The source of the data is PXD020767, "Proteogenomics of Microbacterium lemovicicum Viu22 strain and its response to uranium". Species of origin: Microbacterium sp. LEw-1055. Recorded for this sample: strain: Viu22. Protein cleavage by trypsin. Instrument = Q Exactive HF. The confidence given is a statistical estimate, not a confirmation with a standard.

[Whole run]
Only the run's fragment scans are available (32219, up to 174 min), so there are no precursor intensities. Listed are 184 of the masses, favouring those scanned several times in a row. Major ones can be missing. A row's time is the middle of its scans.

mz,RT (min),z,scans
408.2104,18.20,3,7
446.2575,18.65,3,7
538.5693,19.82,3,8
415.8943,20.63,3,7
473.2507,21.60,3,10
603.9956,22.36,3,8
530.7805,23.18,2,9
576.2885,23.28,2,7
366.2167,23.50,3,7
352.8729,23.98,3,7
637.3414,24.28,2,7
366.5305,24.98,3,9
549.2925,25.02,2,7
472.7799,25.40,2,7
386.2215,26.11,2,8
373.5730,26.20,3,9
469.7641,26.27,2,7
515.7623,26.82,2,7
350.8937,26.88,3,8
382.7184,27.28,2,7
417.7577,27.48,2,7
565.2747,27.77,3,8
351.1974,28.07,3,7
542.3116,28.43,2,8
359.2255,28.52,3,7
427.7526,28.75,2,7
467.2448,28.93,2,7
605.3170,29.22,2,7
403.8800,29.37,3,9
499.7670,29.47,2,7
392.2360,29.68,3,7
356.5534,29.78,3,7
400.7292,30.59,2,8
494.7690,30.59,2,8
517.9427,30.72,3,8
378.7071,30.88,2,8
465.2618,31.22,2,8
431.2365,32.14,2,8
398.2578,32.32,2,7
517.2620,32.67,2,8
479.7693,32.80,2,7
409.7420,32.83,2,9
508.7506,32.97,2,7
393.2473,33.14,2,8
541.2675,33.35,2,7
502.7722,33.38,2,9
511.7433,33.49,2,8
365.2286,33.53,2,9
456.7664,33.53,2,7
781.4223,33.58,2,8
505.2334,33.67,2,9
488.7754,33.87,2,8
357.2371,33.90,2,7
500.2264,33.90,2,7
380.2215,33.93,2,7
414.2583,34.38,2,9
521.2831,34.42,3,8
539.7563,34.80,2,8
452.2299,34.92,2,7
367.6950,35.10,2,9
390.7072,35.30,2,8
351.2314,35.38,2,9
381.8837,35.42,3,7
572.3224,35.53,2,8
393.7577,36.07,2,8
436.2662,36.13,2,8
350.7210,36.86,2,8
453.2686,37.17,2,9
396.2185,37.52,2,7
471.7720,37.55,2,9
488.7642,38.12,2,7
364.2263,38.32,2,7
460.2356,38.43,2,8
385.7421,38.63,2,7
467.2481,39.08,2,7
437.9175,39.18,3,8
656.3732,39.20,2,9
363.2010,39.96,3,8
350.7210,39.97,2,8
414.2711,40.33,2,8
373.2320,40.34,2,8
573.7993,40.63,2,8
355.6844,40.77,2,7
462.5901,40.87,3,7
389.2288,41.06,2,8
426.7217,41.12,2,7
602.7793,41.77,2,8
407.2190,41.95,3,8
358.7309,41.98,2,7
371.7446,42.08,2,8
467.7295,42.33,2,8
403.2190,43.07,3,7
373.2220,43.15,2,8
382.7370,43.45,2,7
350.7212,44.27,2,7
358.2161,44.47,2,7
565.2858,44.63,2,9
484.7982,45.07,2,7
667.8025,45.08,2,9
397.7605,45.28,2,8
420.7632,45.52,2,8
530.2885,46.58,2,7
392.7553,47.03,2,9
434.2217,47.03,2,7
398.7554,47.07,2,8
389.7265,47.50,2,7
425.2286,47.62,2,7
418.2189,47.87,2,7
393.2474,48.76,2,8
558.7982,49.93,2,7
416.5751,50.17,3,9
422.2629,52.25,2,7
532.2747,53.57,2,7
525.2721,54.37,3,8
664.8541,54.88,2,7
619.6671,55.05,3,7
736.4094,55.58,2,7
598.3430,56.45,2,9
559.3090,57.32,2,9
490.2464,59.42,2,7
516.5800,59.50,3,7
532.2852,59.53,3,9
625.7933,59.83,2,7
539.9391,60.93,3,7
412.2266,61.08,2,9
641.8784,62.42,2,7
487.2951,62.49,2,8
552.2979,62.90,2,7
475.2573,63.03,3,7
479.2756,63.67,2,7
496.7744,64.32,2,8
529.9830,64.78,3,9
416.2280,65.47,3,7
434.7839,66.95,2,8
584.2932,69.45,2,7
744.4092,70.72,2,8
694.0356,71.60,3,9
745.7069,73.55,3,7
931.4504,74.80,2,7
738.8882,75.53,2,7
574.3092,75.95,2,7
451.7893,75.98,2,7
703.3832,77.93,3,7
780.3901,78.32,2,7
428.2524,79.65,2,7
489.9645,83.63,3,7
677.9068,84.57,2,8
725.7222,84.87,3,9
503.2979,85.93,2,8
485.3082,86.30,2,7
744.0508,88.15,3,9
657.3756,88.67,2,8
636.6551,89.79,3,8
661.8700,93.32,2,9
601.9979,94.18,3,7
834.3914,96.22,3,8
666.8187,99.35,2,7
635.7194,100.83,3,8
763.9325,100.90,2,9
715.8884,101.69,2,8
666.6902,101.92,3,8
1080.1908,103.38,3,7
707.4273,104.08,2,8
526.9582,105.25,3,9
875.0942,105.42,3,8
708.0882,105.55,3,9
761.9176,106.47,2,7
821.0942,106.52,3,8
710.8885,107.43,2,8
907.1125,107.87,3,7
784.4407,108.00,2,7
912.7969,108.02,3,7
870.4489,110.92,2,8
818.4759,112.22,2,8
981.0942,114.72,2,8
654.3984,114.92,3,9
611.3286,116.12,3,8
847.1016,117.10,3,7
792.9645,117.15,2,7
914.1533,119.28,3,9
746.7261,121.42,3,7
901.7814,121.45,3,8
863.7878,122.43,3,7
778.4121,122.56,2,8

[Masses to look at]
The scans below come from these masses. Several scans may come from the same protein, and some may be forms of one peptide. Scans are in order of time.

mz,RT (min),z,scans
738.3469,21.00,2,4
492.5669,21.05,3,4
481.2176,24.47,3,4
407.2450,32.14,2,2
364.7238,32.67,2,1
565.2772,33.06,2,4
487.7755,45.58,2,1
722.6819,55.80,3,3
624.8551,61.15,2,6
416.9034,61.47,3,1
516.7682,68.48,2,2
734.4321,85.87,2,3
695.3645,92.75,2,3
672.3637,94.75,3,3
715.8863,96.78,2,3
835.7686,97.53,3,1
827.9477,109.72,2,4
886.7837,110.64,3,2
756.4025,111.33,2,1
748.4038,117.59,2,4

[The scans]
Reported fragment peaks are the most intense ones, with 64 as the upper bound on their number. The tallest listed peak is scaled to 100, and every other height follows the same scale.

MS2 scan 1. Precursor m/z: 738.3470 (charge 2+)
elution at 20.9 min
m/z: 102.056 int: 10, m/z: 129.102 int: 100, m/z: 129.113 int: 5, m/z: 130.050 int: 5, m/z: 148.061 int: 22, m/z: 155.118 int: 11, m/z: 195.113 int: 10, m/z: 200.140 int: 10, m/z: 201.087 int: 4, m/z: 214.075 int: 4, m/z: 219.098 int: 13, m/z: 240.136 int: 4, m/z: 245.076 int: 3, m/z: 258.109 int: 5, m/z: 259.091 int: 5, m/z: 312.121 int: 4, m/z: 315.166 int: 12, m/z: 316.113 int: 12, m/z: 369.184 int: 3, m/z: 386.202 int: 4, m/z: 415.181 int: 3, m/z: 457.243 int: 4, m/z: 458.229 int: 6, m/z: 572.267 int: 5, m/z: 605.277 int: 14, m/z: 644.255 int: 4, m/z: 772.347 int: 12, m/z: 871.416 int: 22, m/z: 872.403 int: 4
Proposed sequence: KADAADEAVKEEAE
Est. probability: 99%
Runners-up: none
Annotated peaks: 102.056 imm E, 130.050 y1-H2O, 148.061 y1, 200.140 b2, 201.087 y2-H2O, 219.098 y2, 245.076 DE internal, 258.109 ADA internal, 259.091 EE internal, 315.166 b3, 316.113 ADE internal, 386.202 b4, 415.181 DEAV internal, 457.243 b5, 572.267 b6, 605.277 y5, 772.347 b8, 871.416 b9

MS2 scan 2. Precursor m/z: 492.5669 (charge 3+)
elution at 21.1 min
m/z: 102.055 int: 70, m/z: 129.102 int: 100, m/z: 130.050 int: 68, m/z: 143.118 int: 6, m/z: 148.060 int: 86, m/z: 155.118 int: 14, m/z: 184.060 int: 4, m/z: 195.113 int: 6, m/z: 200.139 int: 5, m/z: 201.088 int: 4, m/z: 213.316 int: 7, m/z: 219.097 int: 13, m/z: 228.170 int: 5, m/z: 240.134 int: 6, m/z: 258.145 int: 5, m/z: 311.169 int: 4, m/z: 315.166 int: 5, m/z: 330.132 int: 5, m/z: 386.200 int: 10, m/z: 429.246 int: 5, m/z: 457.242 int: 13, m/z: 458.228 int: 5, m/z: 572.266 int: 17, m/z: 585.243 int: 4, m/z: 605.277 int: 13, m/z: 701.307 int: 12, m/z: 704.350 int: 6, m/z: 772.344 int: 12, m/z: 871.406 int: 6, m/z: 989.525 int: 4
Same neutral mass as scan 1, at another charge and at about the same time. Shared peaks include scan 1's b4, b5, b6, b8, b9, y1, y2 and y5.
Proposed sequence: KADAADEAVKEEAE
Est. probability: 99%
Runners-up: none
Annotated peaks: 102.055 imm E, 130.050 y1-H2O, 148.060 y1, 200.139 b2, 201.088 y2-H2O, 219.097 y2, 228.170 VK internal, 240.134 KE-H2O internal, 258.145 KE internal, 315.166 b3, 330.132 y3-H2O, 386.200 b4, 429.246 a5, 457.242 b5, 572.266 b6, 605.277 y5, 701.307 b7, 704.350 y6, 772.344 b8, 871.406 b9

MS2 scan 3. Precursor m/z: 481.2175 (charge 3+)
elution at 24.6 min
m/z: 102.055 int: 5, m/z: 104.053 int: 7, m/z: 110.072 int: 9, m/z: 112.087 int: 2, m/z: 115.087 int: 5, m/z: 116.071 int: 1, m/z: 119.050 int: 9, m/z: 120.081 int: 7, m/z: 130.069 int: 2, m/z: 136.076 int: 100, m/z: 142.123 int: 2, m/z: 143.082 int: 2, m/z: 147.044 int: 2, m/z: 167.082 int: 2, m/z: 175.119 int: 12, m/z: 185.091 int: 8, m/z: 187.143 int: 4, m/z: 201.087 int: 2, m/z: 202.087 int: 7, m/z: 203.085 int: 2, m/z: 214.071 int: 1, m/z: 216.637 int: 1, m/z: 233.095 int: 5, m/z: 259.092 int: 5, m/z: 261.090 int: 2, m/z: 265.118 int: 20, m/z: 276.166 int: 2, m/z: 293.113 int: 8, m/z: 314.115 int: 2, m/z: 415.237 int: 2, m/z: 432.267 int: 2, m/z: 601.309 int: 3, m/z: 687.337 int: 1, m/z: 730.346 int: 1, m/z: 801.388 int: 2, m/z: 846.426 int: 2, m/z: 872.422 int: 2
Proposed sequence: YEEMAAEADRTR
Est. probability: 90%
Runners-up: none
Annotated peaks: 102.055 imm E, 104.053 imm M, 112.087 imm R-NH3, 115.087 AA-CO internal, 136.076 imm Y, 143.082 AA internal, 175.119 y1, 201.087 AE internal, 203.085 MA internal, 216.637 y3++, 233.095 EM-CO internal, 259.092 EE internal, 261.090 EM internal, 265.118 a2, 276.166 y2, 293.113 b2, 415.237 y3-NH3, 432.267 y3, 601.309 y5-NH3, 730.346 y6-NH3, 801.388 y7-NH3, 872.422 y8-NH3

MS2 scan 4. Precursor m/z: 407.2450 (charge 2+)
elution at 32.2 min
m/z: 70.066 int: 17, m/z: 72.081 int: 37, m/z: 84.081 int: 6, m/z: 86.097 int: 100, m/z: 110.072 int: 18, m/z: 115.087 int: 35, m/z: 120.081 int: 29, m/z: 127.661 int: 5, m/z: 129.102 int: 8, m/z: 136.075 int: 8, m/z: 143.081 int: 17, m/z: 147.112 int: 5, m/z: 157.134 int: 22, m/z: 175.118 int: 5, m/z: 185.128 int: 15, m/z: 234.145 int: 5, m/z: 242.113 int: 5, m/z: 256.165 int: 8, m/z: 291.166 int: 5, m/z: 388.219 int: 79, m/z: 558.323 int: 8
Proposed sequence: AALAVPGSK
Est. probability: 99%
Runners-up: none
Annotated peaks: 70.066 imm P, 72.081 imm V, 84.081 imm K-NH3, 86.097 imm L/I, 115.087 a2, 129.102 y1-H2O, 143.081 b2, 147.112 y1, 157.134 AL-CO internal, 185.128 AL internal, 234.145 y2, 242.113 PGS internal, 256.165 b3, 291.166 y3, 388.219 y4, 558.323 y6

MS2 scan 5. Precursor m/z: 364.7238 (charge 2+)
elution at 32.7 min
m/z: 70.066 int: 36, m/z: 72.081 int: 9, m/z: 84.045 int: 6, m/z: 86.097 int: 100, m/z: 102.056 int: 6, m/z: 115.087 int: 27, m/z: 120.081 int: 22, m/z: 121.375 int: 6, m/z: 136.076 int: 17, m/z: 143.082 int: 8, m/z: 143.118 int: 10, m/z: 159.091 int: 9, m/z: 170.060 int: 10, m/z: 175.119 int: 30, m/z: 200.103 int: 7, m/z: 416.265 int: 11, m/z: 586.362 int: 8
Proposed sequence: AAGIGALR
Est. probability: 98%
Runners-up: none
Annotated peaks: 86.097 imm L/I, 115.087 a2, 143.082 b2, 175.119 y1, 200.103 b3, 416.265 y4, 586.362 y6

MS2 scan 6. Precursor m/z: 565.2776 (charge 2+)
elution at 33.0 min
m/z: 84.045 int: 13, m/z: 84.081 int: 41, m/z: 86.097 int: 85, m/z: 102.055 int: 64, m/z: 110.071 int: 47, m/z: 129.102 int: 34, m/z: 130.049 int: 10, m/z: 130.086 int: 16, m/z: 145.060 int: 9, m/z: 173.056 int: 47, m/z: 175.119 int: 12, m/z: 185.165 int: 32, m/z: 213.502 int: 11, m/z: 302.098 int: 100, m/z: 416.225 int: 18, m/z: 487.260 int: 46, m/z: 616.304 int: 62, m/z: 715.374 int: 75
Proposed sequence: DGEIVEAGPSR
Est. probability: 99%
Runners-up: none
Annotated peaks: 84.045 imm E-H2O, 86.097 imm L/I, 102.055 imm E, 145.060 a2, 173.056 b2, 175.119 y1, 302.098 b3, 416.225 y4, 487.260 y5, 616.304 y6, 715.374 y7

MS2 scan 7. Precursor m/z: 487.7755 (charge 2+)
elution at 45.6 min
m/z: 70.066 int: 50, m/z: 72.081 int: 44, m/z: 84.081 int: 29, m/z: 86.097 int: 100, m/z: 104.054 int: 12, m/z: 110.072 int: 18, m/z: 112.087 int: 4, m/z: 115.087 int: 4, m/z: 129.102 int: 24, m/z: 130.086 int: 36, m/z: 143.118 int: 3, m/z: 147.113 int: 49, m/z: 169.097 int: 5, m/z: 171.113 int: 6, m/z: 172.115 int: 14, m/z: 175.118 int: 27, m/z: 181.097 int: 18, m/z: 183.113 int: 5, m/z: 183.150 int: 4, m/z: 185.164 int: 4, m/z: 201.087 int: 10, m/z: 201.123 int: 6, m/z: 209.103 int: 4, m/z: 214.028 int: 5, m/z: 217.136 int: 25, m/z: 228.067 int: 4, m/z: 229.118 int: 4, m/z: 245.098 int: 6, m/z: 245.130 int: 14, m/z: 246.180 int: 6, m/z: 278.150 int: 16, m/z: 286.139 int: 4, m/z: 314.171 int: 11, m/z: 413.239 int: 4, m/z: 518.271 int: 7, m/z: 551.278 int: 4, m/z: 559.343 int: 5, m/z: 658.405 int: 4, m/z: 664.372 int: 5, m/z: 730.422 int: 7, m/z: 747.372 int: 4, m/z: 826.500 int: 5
Proposed sequence: M(+15.99)PAVAELVK picked at isotope +1
Est. probability: 75%
Runners-up: something unlisted 25%
From: Chaperone protein DnaK (dnaK, A0A147F7I9, Microbacterium testaceum), if the peptide is right
Annotated peaks: 70.066 imm P, 72.081 imm V, 84.081 imm K-NH3, 86.097 imm L/I, 104.054 imm M, 129.102 y1-H2O, 130.086 y1-NH3, 143.118 AV-CO internal, 147.113 y1, 169.097 PA internal, 171.113 AV internal, 181.097 b2-CH4SO, 201.087 AE internal, 245.098 b2, 246.180 y2, 314.171 AEL internal, 413.239 VAEL internal, 551.278 b6-CH4SO, 559.343 y5, 658.405 y6, 826.500 y8

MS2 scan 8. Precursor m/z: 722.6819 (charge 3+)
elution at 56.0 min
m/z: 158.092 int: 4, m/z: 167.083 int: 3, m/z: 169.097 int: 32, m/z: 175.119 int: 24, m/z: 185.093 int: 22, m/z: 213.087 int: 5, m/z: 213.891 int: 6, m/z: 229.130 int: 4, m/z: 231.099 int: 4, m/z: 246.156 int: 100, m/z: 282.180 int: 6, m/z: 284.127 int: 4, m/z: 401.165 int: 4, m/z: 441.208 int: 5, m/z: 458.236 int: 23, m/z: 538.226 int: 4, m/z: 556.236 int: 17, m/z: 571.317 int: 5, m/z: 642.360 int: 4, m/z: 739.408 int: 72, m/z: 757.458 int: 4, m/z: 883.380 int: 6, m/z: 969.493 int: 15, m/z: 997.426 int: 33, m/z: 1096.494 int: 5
Proposed sequence: (+42.01)-STSTHPTENVTTEPALPDAR
Est. probability: 99%
Runners-up: none
Annotated peaks: 158.092 y1-NH3, 169.097 PA internal, 175.119 y1, 213.087 b2-H2O, 229.130 y2-NH3, 231.099 b2, 246.156 y2, 282.180 PAL internal, 284.127 PDA internal, 401.165 b4-H2O, 441.208 y4-NH3, 458.236 y4, 538.226 b5-H2O, 556.236 b5, 571.317 y5, 642.360 y6, 739.408 y7, 883.380 b8, 969.493 y9, 997.426 b9, 1096.494 b10

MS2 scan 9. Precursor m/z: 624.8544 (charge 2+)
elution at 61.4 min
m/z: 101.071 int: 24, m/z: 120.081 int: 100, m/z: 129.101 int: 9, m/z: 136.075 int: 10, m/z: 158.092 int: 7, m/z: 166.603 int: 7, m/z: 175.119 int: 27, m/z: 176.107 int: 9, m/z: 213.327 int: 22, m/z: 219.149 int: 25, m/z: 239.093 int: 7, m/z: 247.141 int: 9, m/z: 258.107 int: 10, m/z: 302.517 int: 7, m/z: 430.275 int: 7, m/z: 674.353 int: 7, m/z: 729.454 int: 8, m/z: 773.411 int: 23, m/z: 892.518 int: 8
Proposed sequence: ADAVYAELLKR
Est. probability: 90%
Runners-up: none
Annotated peaks: 136.075 imm Y, 158.092 y1-NH3, 175.119 y1, 258.107 b3, 729.454 y6, 892.518 y7

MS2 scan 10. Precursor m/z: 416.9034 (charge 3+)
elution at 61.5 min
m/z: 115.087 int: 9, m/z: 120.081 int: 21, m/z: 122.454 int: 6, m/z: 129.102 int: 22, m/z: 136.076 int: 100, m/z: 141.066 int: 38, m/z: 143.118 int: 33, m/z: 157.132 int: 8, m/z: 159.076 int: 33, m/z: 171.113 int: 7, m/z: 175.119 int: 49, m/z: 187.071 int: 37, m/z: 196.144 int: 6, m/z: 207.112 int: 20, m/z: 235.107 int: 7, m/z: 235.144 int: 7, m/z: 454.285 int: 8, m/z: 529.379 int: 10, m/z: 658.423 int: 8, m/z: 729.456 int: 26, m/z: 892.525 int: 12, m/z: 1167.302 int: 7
The same neutral mass as scan 9, at another charge and at about the same time. The peaks in common include scan 9's y1, y6 and y7.
Proposed sequence: ADAVYAELLKR
Est. probability: 99%
Runners-up: none
Annotated peaks: 136.076 imm Y, 143.118 AV-CO internal, 159.076 a2, 171.113 AV internal, 175.119 y1, 187.071 b2, 207.112 YA-CO internal, 235.107 YA internal, 529.379 y4, 658.423 y5, 729.456 y6, 892.525 y7

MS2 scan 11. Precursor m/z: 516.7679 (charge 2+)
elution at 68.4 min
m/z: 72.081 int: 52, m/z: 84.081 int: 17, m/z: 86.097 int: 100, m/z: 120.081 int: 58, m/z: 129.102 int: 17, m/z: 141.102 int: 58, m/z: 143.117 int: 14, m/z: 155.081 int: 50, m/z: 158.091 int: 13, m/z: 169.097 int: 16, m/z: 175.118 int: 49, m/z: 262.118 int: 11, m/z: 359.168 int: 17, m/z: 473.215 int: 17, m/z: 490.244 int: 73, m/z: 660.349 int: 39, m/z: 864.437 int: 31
Proposed sequence: APGFGIPSMR
Est. probability: 90%
Runners-up: none
From: Pyruvate dehydrogenase (Acetyl-transferring) E1 component subunit alpha (pdhA, A0A2T7WL44, Microbacterium testaceum)
Annotated peaks: 86.097 imm L/I, 120.081 imm F, 141.102 a2, 155.081 PG internal, 158.091 y1-NH3, 169.097 b2, 175.118 y1, 262.118 GFG internal, 359.168 PGFG internal, 473.215 y4-NH3, 490.244 y4, 660.349 y6, 864.437 y8

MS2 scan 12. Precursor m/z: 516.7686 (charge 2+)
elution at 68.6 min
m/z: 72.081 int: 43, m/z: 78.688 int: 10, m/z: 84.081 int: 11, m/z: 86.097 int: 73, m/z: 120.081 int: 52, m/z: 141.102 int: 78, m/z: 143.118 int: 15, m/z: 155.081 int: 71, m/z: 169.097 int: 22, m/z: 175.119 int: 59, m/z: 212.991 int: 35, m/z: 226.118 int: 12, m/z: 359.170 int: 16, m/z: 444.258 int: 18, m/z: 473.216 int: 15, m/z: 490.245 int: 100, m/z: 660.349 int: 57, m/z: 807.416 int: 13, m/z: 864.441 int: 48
The same precursor as scan 11 and at about the same time. The peaks in common include that scan's b2, y1, y4, y6 and y8.
Proposed sequence: APGFGIPSMR
Est. probability: 99%
Runners-up: none
From: Pyruvate dehydrogenase (Acetyl-transferring) E1 component subunit alpha (pdhA, A0A2T7WL44, Microbacterium testaceum)
Annotated peaks: 86.097 imm L/I, 120.081 imm F, 141.102 a2, 155.081 PG internal, 169.097 b2, 175.119 y1, 226.118 b3, 359.170 PGFG internal, 473.216 y4-NH3, 490.245 y4, 660.349 y6, 807.416 y7, 864.441 y8

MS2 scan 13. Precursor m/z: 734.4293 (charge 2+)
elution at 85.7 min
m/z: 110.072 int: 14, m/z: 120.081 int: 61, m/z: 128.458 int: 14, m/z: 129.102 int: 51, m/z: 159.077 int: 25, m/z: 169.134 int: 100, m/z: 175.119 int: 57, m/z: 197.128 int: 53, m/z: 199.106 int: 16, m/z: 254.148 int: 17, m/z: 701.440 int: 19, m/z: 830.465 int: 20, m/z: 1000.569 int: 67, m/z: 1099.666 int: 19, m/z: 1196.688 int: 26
Proposed sequence: SALPVGLEATAIVAR
Est. probability: 99%
Runners-up: none
Annotated peaks: 159.077 b2, 169.134 PV-CO internal, 175.119 y1, 197.128 PV internal, 254.148 b3-H2O, 701.440 y7, 830.465 y8, 1000.569 y10, 1099.666 y11, 1196.688 y12

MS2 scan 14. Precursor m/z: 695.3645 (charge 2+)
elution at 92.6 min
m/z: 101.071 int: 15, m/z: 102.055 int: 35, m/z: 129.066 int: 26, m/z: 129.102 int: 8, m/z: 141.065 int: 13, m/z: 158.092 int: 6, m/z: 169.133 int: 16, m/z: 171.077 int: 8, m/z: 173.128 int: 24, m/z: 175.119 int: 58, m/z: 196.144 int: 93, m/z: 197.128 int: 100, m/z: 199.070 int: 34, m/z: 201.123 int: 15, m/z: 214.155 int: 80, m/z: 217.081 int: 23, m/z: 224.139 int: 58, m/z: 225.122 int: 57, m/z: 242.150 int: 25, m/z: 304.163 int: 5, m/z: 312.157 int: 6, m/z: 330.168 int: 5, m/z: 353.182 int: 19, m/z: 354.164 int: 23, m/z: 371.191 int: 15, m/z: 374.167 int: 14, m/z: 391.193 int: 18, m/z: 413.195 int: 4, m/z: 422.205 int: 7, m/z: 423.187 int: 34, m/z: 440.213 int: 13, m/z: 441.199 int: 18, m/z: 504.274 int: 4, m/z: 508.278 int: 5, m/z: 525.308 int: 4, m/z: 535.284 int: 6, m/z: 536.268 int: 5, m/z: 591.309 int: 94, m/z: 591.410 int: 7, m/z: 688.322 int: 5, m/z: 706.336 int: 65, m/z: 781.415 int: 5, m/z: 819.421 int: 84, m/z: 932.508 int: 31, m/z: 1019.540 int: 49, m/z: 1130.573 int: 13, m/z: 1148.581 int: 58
Proposed sequence: QLESLLDSLSER
Est. probability: 99%
Runners-up: none
From: RNA polymerase sigma factor SigA (sigA, A0A2T7W450, Microbacterium testaceum)
Annotated peaks: 101.071 a1, 102.055 imm E, 158.092 y1-NH3, 173.128 SL-CO internal, 175.119 y1, 199.070 ES-H2O internal, 201.123 SL internal, 214.155 a2, 217.081 ES internal, 224.139 b2-H2O, 225.122 b2-NH3, 242.150 b2, 304.163 y2, 312.157 LES-H2O internal, 330.168 LES internal, 353.182 b3-H2O, 354.164 b3-NH3, 371.191 b3, 374.167 y3-NH3, 391.193 y3, 440.213 b4-H2O, 441.199 b4-NH3, 504.274 y4, 591.309 y5, 688.322 y6-H2O, 706.336 y6, 781.415 b7-H2O, 819.421 y7, 932.508 y8, 1019.540 y9, 1130.573 y10-H2O, 1148.581 y10

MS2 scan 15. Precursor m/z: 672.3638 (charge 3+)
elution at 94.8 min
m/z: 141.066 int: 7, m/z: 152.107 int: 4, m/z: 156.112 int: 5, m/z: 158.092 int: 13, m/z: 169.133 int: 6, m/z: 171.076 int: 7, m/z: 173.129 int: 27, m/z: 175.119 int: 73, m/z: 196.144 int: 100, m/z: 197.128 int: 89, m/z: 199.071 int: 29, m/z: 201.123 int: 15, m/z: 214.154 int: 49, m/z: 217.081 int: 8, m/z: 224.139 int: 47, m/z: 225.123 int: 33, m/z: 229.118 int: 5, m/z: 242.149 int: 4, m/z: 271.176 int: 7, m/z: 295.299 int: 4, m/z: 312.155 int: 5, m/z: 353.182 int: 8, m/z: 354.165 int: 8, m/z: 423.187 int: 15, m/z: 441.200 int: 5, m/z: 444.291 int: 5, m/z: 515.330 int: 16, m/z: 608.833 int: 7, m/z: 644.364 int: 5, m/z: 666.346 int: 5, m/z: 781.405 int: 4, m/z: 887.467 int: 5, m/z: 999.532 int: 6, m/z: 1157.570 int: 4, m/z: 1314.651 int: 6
Proposed sequence: QLESLLDSLSEREAGVIR
Est. probability: 90%
Runners-up: none
From: RNA polymerase sigma factor SigA (sigA, A0A2T7W450, Microbacterium testaceum)
Annotated peaks: 158.092 y1-NH3, 173.129 SL-CO internal, 175.119 y1, 199.071 ES-H2O internal, 201.123 SL internal, 214.154 a2, 217.081 ES internal, 224.139 b2-H2O, 225.123 b2-NH3, 229.118 LD internal, 242.149 b2, 271.176 y2-NH3, 353.182 b3-H2O, 354.165 b3-NH3, 441.200 b4-NH3, 444.291 y4, 515.330 y5, 608.833 y11++, 644.364 y6, 666.346 y12++, 781.405 b7-H2O, 887.467 y16++, 999.532 b9, 1314.651 y12-NH3

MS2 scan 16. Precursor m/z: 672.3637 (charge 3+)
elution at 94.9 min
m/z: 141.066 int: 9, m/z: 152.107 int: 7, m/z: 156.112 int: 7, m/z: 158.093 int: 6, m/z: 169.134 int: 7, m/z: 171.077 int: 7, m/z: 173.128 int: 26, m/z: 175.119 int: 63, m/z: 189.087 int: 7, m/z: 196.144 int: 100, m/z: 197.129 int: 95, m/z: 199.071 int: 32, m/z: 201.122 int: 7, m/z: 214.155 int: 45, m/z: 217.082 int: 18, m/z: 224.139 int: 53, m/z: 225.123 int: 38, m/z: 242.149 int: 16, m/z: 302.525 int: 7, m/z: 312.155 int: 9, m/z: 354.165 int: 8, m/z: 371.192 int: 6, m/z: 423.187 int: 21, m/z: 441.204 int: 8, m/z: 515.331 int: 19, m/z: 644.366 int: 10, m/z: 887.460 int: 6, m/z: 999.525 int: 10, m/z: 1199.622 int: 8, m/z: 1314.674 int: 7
The same precursor as scan 15 and at about the same time. Recurring here: that scan's b2, b9, y1, y5, y6 and y16++.
Proposed sequence: QLESLLDSLSEREAGVIR
Est. probability: 90%
Runners-up: none
From: RNA polymerase sigma factor SigA (sigA, A0A2T7W450, Microbacterium testaceum)
Annotated peaks: 158.093 y1-NH3, 173.128 SL-CO internal, 175.119 y1, 189.087 ES-CO internal, 199.071 ES-H2O internal, 201.122 SL internal, 214.155 a2, 217.082 ES internal, 224.139 b2-H2O, 225.123 b2-NH3, 242.149 b2, 354.165 b3-NH3, 371.192 b3, 441.204 b4-NH3, 515.331 y5, 644.366 y6, 887.460 y16++, 999.525 b9, 1199.622 y11-NH3, 1314.674 y12-NH3

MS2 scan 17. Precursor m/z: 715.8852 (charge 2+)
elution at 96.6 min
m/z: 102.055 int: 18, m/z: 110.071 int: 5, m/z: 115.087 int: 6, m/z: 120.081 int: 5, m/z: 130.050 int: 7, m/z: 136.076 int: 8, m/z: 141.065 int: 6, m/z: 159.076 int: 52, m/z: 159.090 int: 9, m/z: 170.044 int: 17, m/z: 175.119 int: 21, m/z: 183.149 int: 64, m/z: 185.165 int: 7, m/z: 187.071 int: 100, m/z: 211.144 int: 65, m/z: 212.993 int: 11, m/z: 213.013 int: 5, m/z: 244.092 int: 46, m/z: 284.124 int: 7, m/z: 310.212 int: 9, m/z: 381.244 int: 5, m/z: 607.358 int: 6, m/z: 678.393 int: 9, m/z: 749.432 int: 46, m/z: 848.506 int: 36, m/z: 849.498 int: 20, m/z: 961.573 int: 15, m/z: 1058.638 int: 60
Proposed sequence: DAGEPLVAASVVFR
Est. probability: 99%
Runners-up: none
Annotated peaks: 102.055 imm E, 120.081 imm F, 159.076 a2, 175.119 y1, 183.149 PL-CO internal, 187.071 b2, 211.144 PL internal, 244.092 b3, 284.124 GEP internal, 310.212 PLV internal, 607.358 y5, 678.393 y6, 749.432 y7, 848.506 y8, 961.573 y9, 1058.638 y10

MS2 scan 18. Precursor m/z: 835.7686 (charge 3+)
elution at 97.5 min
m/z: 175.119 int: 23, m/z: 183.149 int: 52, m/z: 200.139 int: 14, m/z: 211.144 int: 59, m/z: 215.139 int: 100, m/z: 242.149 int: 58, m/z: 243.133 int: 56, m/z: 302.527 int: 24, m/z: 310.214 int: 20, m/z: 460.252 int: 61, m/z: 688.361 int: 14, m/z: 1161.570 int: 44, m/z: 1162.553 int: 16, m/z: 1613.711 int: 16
Proposed sequence: EIIQVPLVEGEHGSTLDLDGIDR
Est. probability: 90%
Runners-up: none
Annotated peaks: 175.119 y1, 183.149 PL-CO internal, 211.144 PL internal, 215.139 a2, 242.149 IQ internal, 243.133 b2, 310.214 VPL internal, 460.252 y4, 688.361 y6, 1161.570 y11

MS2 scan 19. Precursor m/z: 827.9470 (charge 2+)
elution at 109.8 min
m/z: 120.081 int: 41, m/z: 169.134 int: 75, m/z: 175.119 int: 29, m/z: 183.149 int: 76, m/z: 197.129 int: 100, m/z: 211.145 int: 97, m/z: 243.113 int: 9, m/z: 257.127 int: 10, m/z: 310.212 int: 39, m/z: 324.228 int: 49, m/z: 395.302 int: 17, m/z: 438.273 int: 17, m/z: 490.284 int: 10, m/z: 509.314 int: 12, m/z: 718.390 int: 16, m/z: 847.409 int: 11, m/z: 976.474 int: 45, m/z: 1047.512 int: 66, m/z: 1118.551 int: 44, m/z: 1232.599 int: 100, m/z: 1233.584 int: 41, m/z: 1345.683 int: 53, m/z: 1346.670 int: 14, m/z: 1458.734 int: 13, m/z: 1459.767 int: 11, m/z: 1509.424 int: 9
Proposed sequence: VPLLNAAEEVELAMR
Est. probability: 99%
Runners-up: none
From: RNA polymerase sigma factor SigA (sigA, A0A2T7W450, Microbacterium testaceum)
Annotated peaks: 169.134 a2, 175.119 y1, 183.149 PL-CO internal, 197.129 b2, 211.145 PL internal, 310.212 b3, 324.228 PLL internal, 438.273 PLLN internal, 490.284 y4, 718.390 y6, 976.474 y8, 1047.512 y9, 1118.551 y10, 1232.599 y11, 1345.683 y12

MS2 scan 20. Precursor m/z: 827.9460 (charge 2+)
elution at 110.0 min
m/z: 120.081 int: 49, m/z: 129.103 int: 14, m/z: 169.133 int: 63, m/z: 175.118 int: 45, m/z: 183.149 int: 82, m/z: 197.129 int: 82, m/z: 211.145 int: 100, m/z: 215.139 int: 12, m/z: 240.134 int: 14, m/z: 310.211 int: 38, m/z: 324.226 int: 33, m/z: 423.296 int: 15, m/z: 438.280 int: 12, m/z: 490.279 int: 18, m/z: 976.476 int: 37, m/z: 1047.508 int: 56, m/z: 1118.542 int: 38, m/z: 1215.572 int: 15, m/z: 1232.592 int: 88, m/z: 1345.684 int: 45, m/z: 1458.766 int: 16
Same precursor as scan 19 and at about the same time. Shared peaks include scan 19's b3, y1, y4, y8, y9, y10, y11 and y12.
Proposed sequence: VPLLNAAEEVELAMR
Est. probability: 99%
Runners-up: none
From: RNA polymerase sigma factor SigA (sigA, A0A2T7W450, Microbacterium testaceum)
Annotated peaks: 169.133 a2, 175.118 y1, 183.149 PL-CO internal, 197.129 b2, 211.145 PL internal, 310.211 b3, 324.226 PLL internal, 423.296 b4, 490.279 y4, 976.476 y8, 1047.508 y9, 1118.542 y10, 1215.572 y11-NH3, 1232.592 y11, 1345.684 y12, 1458.766 y13

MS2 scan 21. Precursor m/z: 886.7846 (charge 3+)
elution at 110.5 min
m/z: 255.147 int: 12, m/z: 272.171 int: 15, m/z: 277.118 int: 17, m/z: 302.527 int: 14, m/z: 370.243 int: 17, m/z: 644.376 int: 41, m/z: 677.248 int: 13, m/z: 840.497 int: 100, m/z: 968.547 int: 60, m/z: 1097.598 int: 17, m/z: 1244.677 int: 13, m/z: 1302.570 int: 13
Proposed sequence: GLAGVQPYDEGDVLFEGAPVSLATPR
Est. probability: 60%
Runners-up: something unlisted 40%
Annotated peaks: 255.147 y2-NH3, 272.171 y2, 277.118 FE internal, 644.376 y6, 677.248 PYDEGD internal, 840.497 y8, 968.547 y10, 1097.598 y11, 1244.677 y12

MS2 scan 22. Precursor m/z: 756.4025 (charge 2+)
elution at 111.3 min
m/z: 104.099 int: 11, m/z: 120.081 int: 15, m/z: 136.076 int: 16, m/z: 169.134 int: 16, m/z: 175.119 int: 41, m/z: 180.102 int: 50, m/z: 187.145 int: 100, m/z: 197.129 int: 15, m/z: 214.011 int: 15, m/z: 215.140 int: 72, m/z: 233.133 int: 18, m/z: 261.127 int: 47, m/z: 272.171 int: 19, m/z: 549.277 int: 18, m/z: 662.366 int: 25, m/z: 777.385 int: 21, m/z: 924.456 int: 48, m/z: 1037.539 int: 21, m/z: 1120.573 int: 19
Proposed sequence: TLIM(+15.99)IFDIYNPR
Est. probability: 99%
Runners-up: none
Annotated peaks: 120.081 imm F, 136.076 imm Y, 175.119 y1, 187.145 a2, 197.129 b2-H2O, 215.140 b2, 233.133 IM(+15.99)-CO internal, 261.127 IM(+15.99) internal, 272.171 y2, 549.277 y4, 662.366 y5, 777.385 y6, 924.456 y7, 1037.539 y8, 1120.573 y9-CH4SO

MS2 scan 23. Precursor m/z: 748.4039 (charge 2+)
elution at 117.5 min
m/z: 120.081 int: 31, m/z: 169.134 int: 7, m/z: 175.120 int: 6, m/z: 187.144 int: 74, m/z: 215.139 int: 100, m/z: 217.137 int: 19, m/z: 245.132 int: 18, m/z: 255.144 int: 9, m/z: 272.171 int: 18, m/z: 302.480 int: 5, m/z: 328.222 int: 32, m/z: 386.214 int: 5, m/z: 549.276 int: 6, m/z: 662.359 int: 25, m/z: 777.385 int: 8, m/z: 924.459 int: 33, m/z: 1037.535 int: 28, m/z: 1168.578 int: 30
Compared with scan 22, the neutral mass is about 16.00 Da lighter. Shared peaks include that scan's b2, y1, y2, y4, y5, y6, y7 and y8.
Proposed sequence: TLIMIFDIYNPR
Est. probability: 99%
Runners-up: none
Annotated peaks: 120.081 imm F, 175.120 y1, 187.144 a2, 215.139 b2, 217.137 IM-CO internal, 245.132 IM internal, 255.144 y2-NH3, 272.171 y2, 328.222 b3, 386.214 y3, 549.276 y4, 662.359 y5, 777.385 y6, 924.459 y7, 1037.535 y8, 1168.578 y9

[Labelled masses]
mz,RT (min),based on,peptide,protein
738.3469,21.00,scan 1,KADAADEAVKEEAE,-
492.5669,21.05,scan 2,KADAADEAVKEEAE,-
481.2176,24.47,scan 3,YEEMAAEADRTR,-
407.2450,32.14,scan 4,AALAVPGSK,-
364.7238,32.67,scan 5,AAGIGALR,-
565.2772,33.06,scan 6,DGEIVEAGPSR,-
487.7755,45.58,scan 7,M(+15.99)PAVAELVK picked at isotope +1 (uncertain),"dnaK, if the peptide is right"
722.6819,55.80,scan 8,(+42.01)-STSTHPTENVTTEPALPDAR,-
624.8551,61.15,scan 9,ADAVYAELLKR,-
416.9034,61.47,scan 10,ADAVYAELLKR,-
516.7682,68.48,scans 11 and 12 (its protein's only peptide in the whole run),APGFGIPSMR,pdhA (rests on one peptide)
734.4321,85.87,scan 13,SALPVGLEATAIVAR,-
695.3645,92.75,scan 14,QLESLLDSLSER,sigA
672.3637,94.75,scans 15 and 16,QLESLLDSLSEREAGVIR,sigA
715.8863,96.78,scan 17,DAGEPLVAASVVFR,-
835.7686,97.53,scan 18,EIIQVPLVEGEHGSTLDLDGIDR,-
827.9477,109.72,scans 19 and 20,VPLLNAAEEVELAMR,sigA
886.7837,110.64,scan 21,GLAGVQPYDEGDVLFEGAPVSLATPR (uncertain),-
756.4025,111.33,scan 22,TLIM(+15.99)IFDIYNPR,-
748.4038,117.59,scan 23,TLIMIFDIYNPR,-

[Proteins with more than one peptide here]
- Scans 14, 15, 16, 19 and 20: 3 peptides of RNA polymerase sigma factor SigA (sigA, A0A2T7W450, Microbacterium testaceum). These scans cover residues 154-168 and 373-390 of its 442 residues.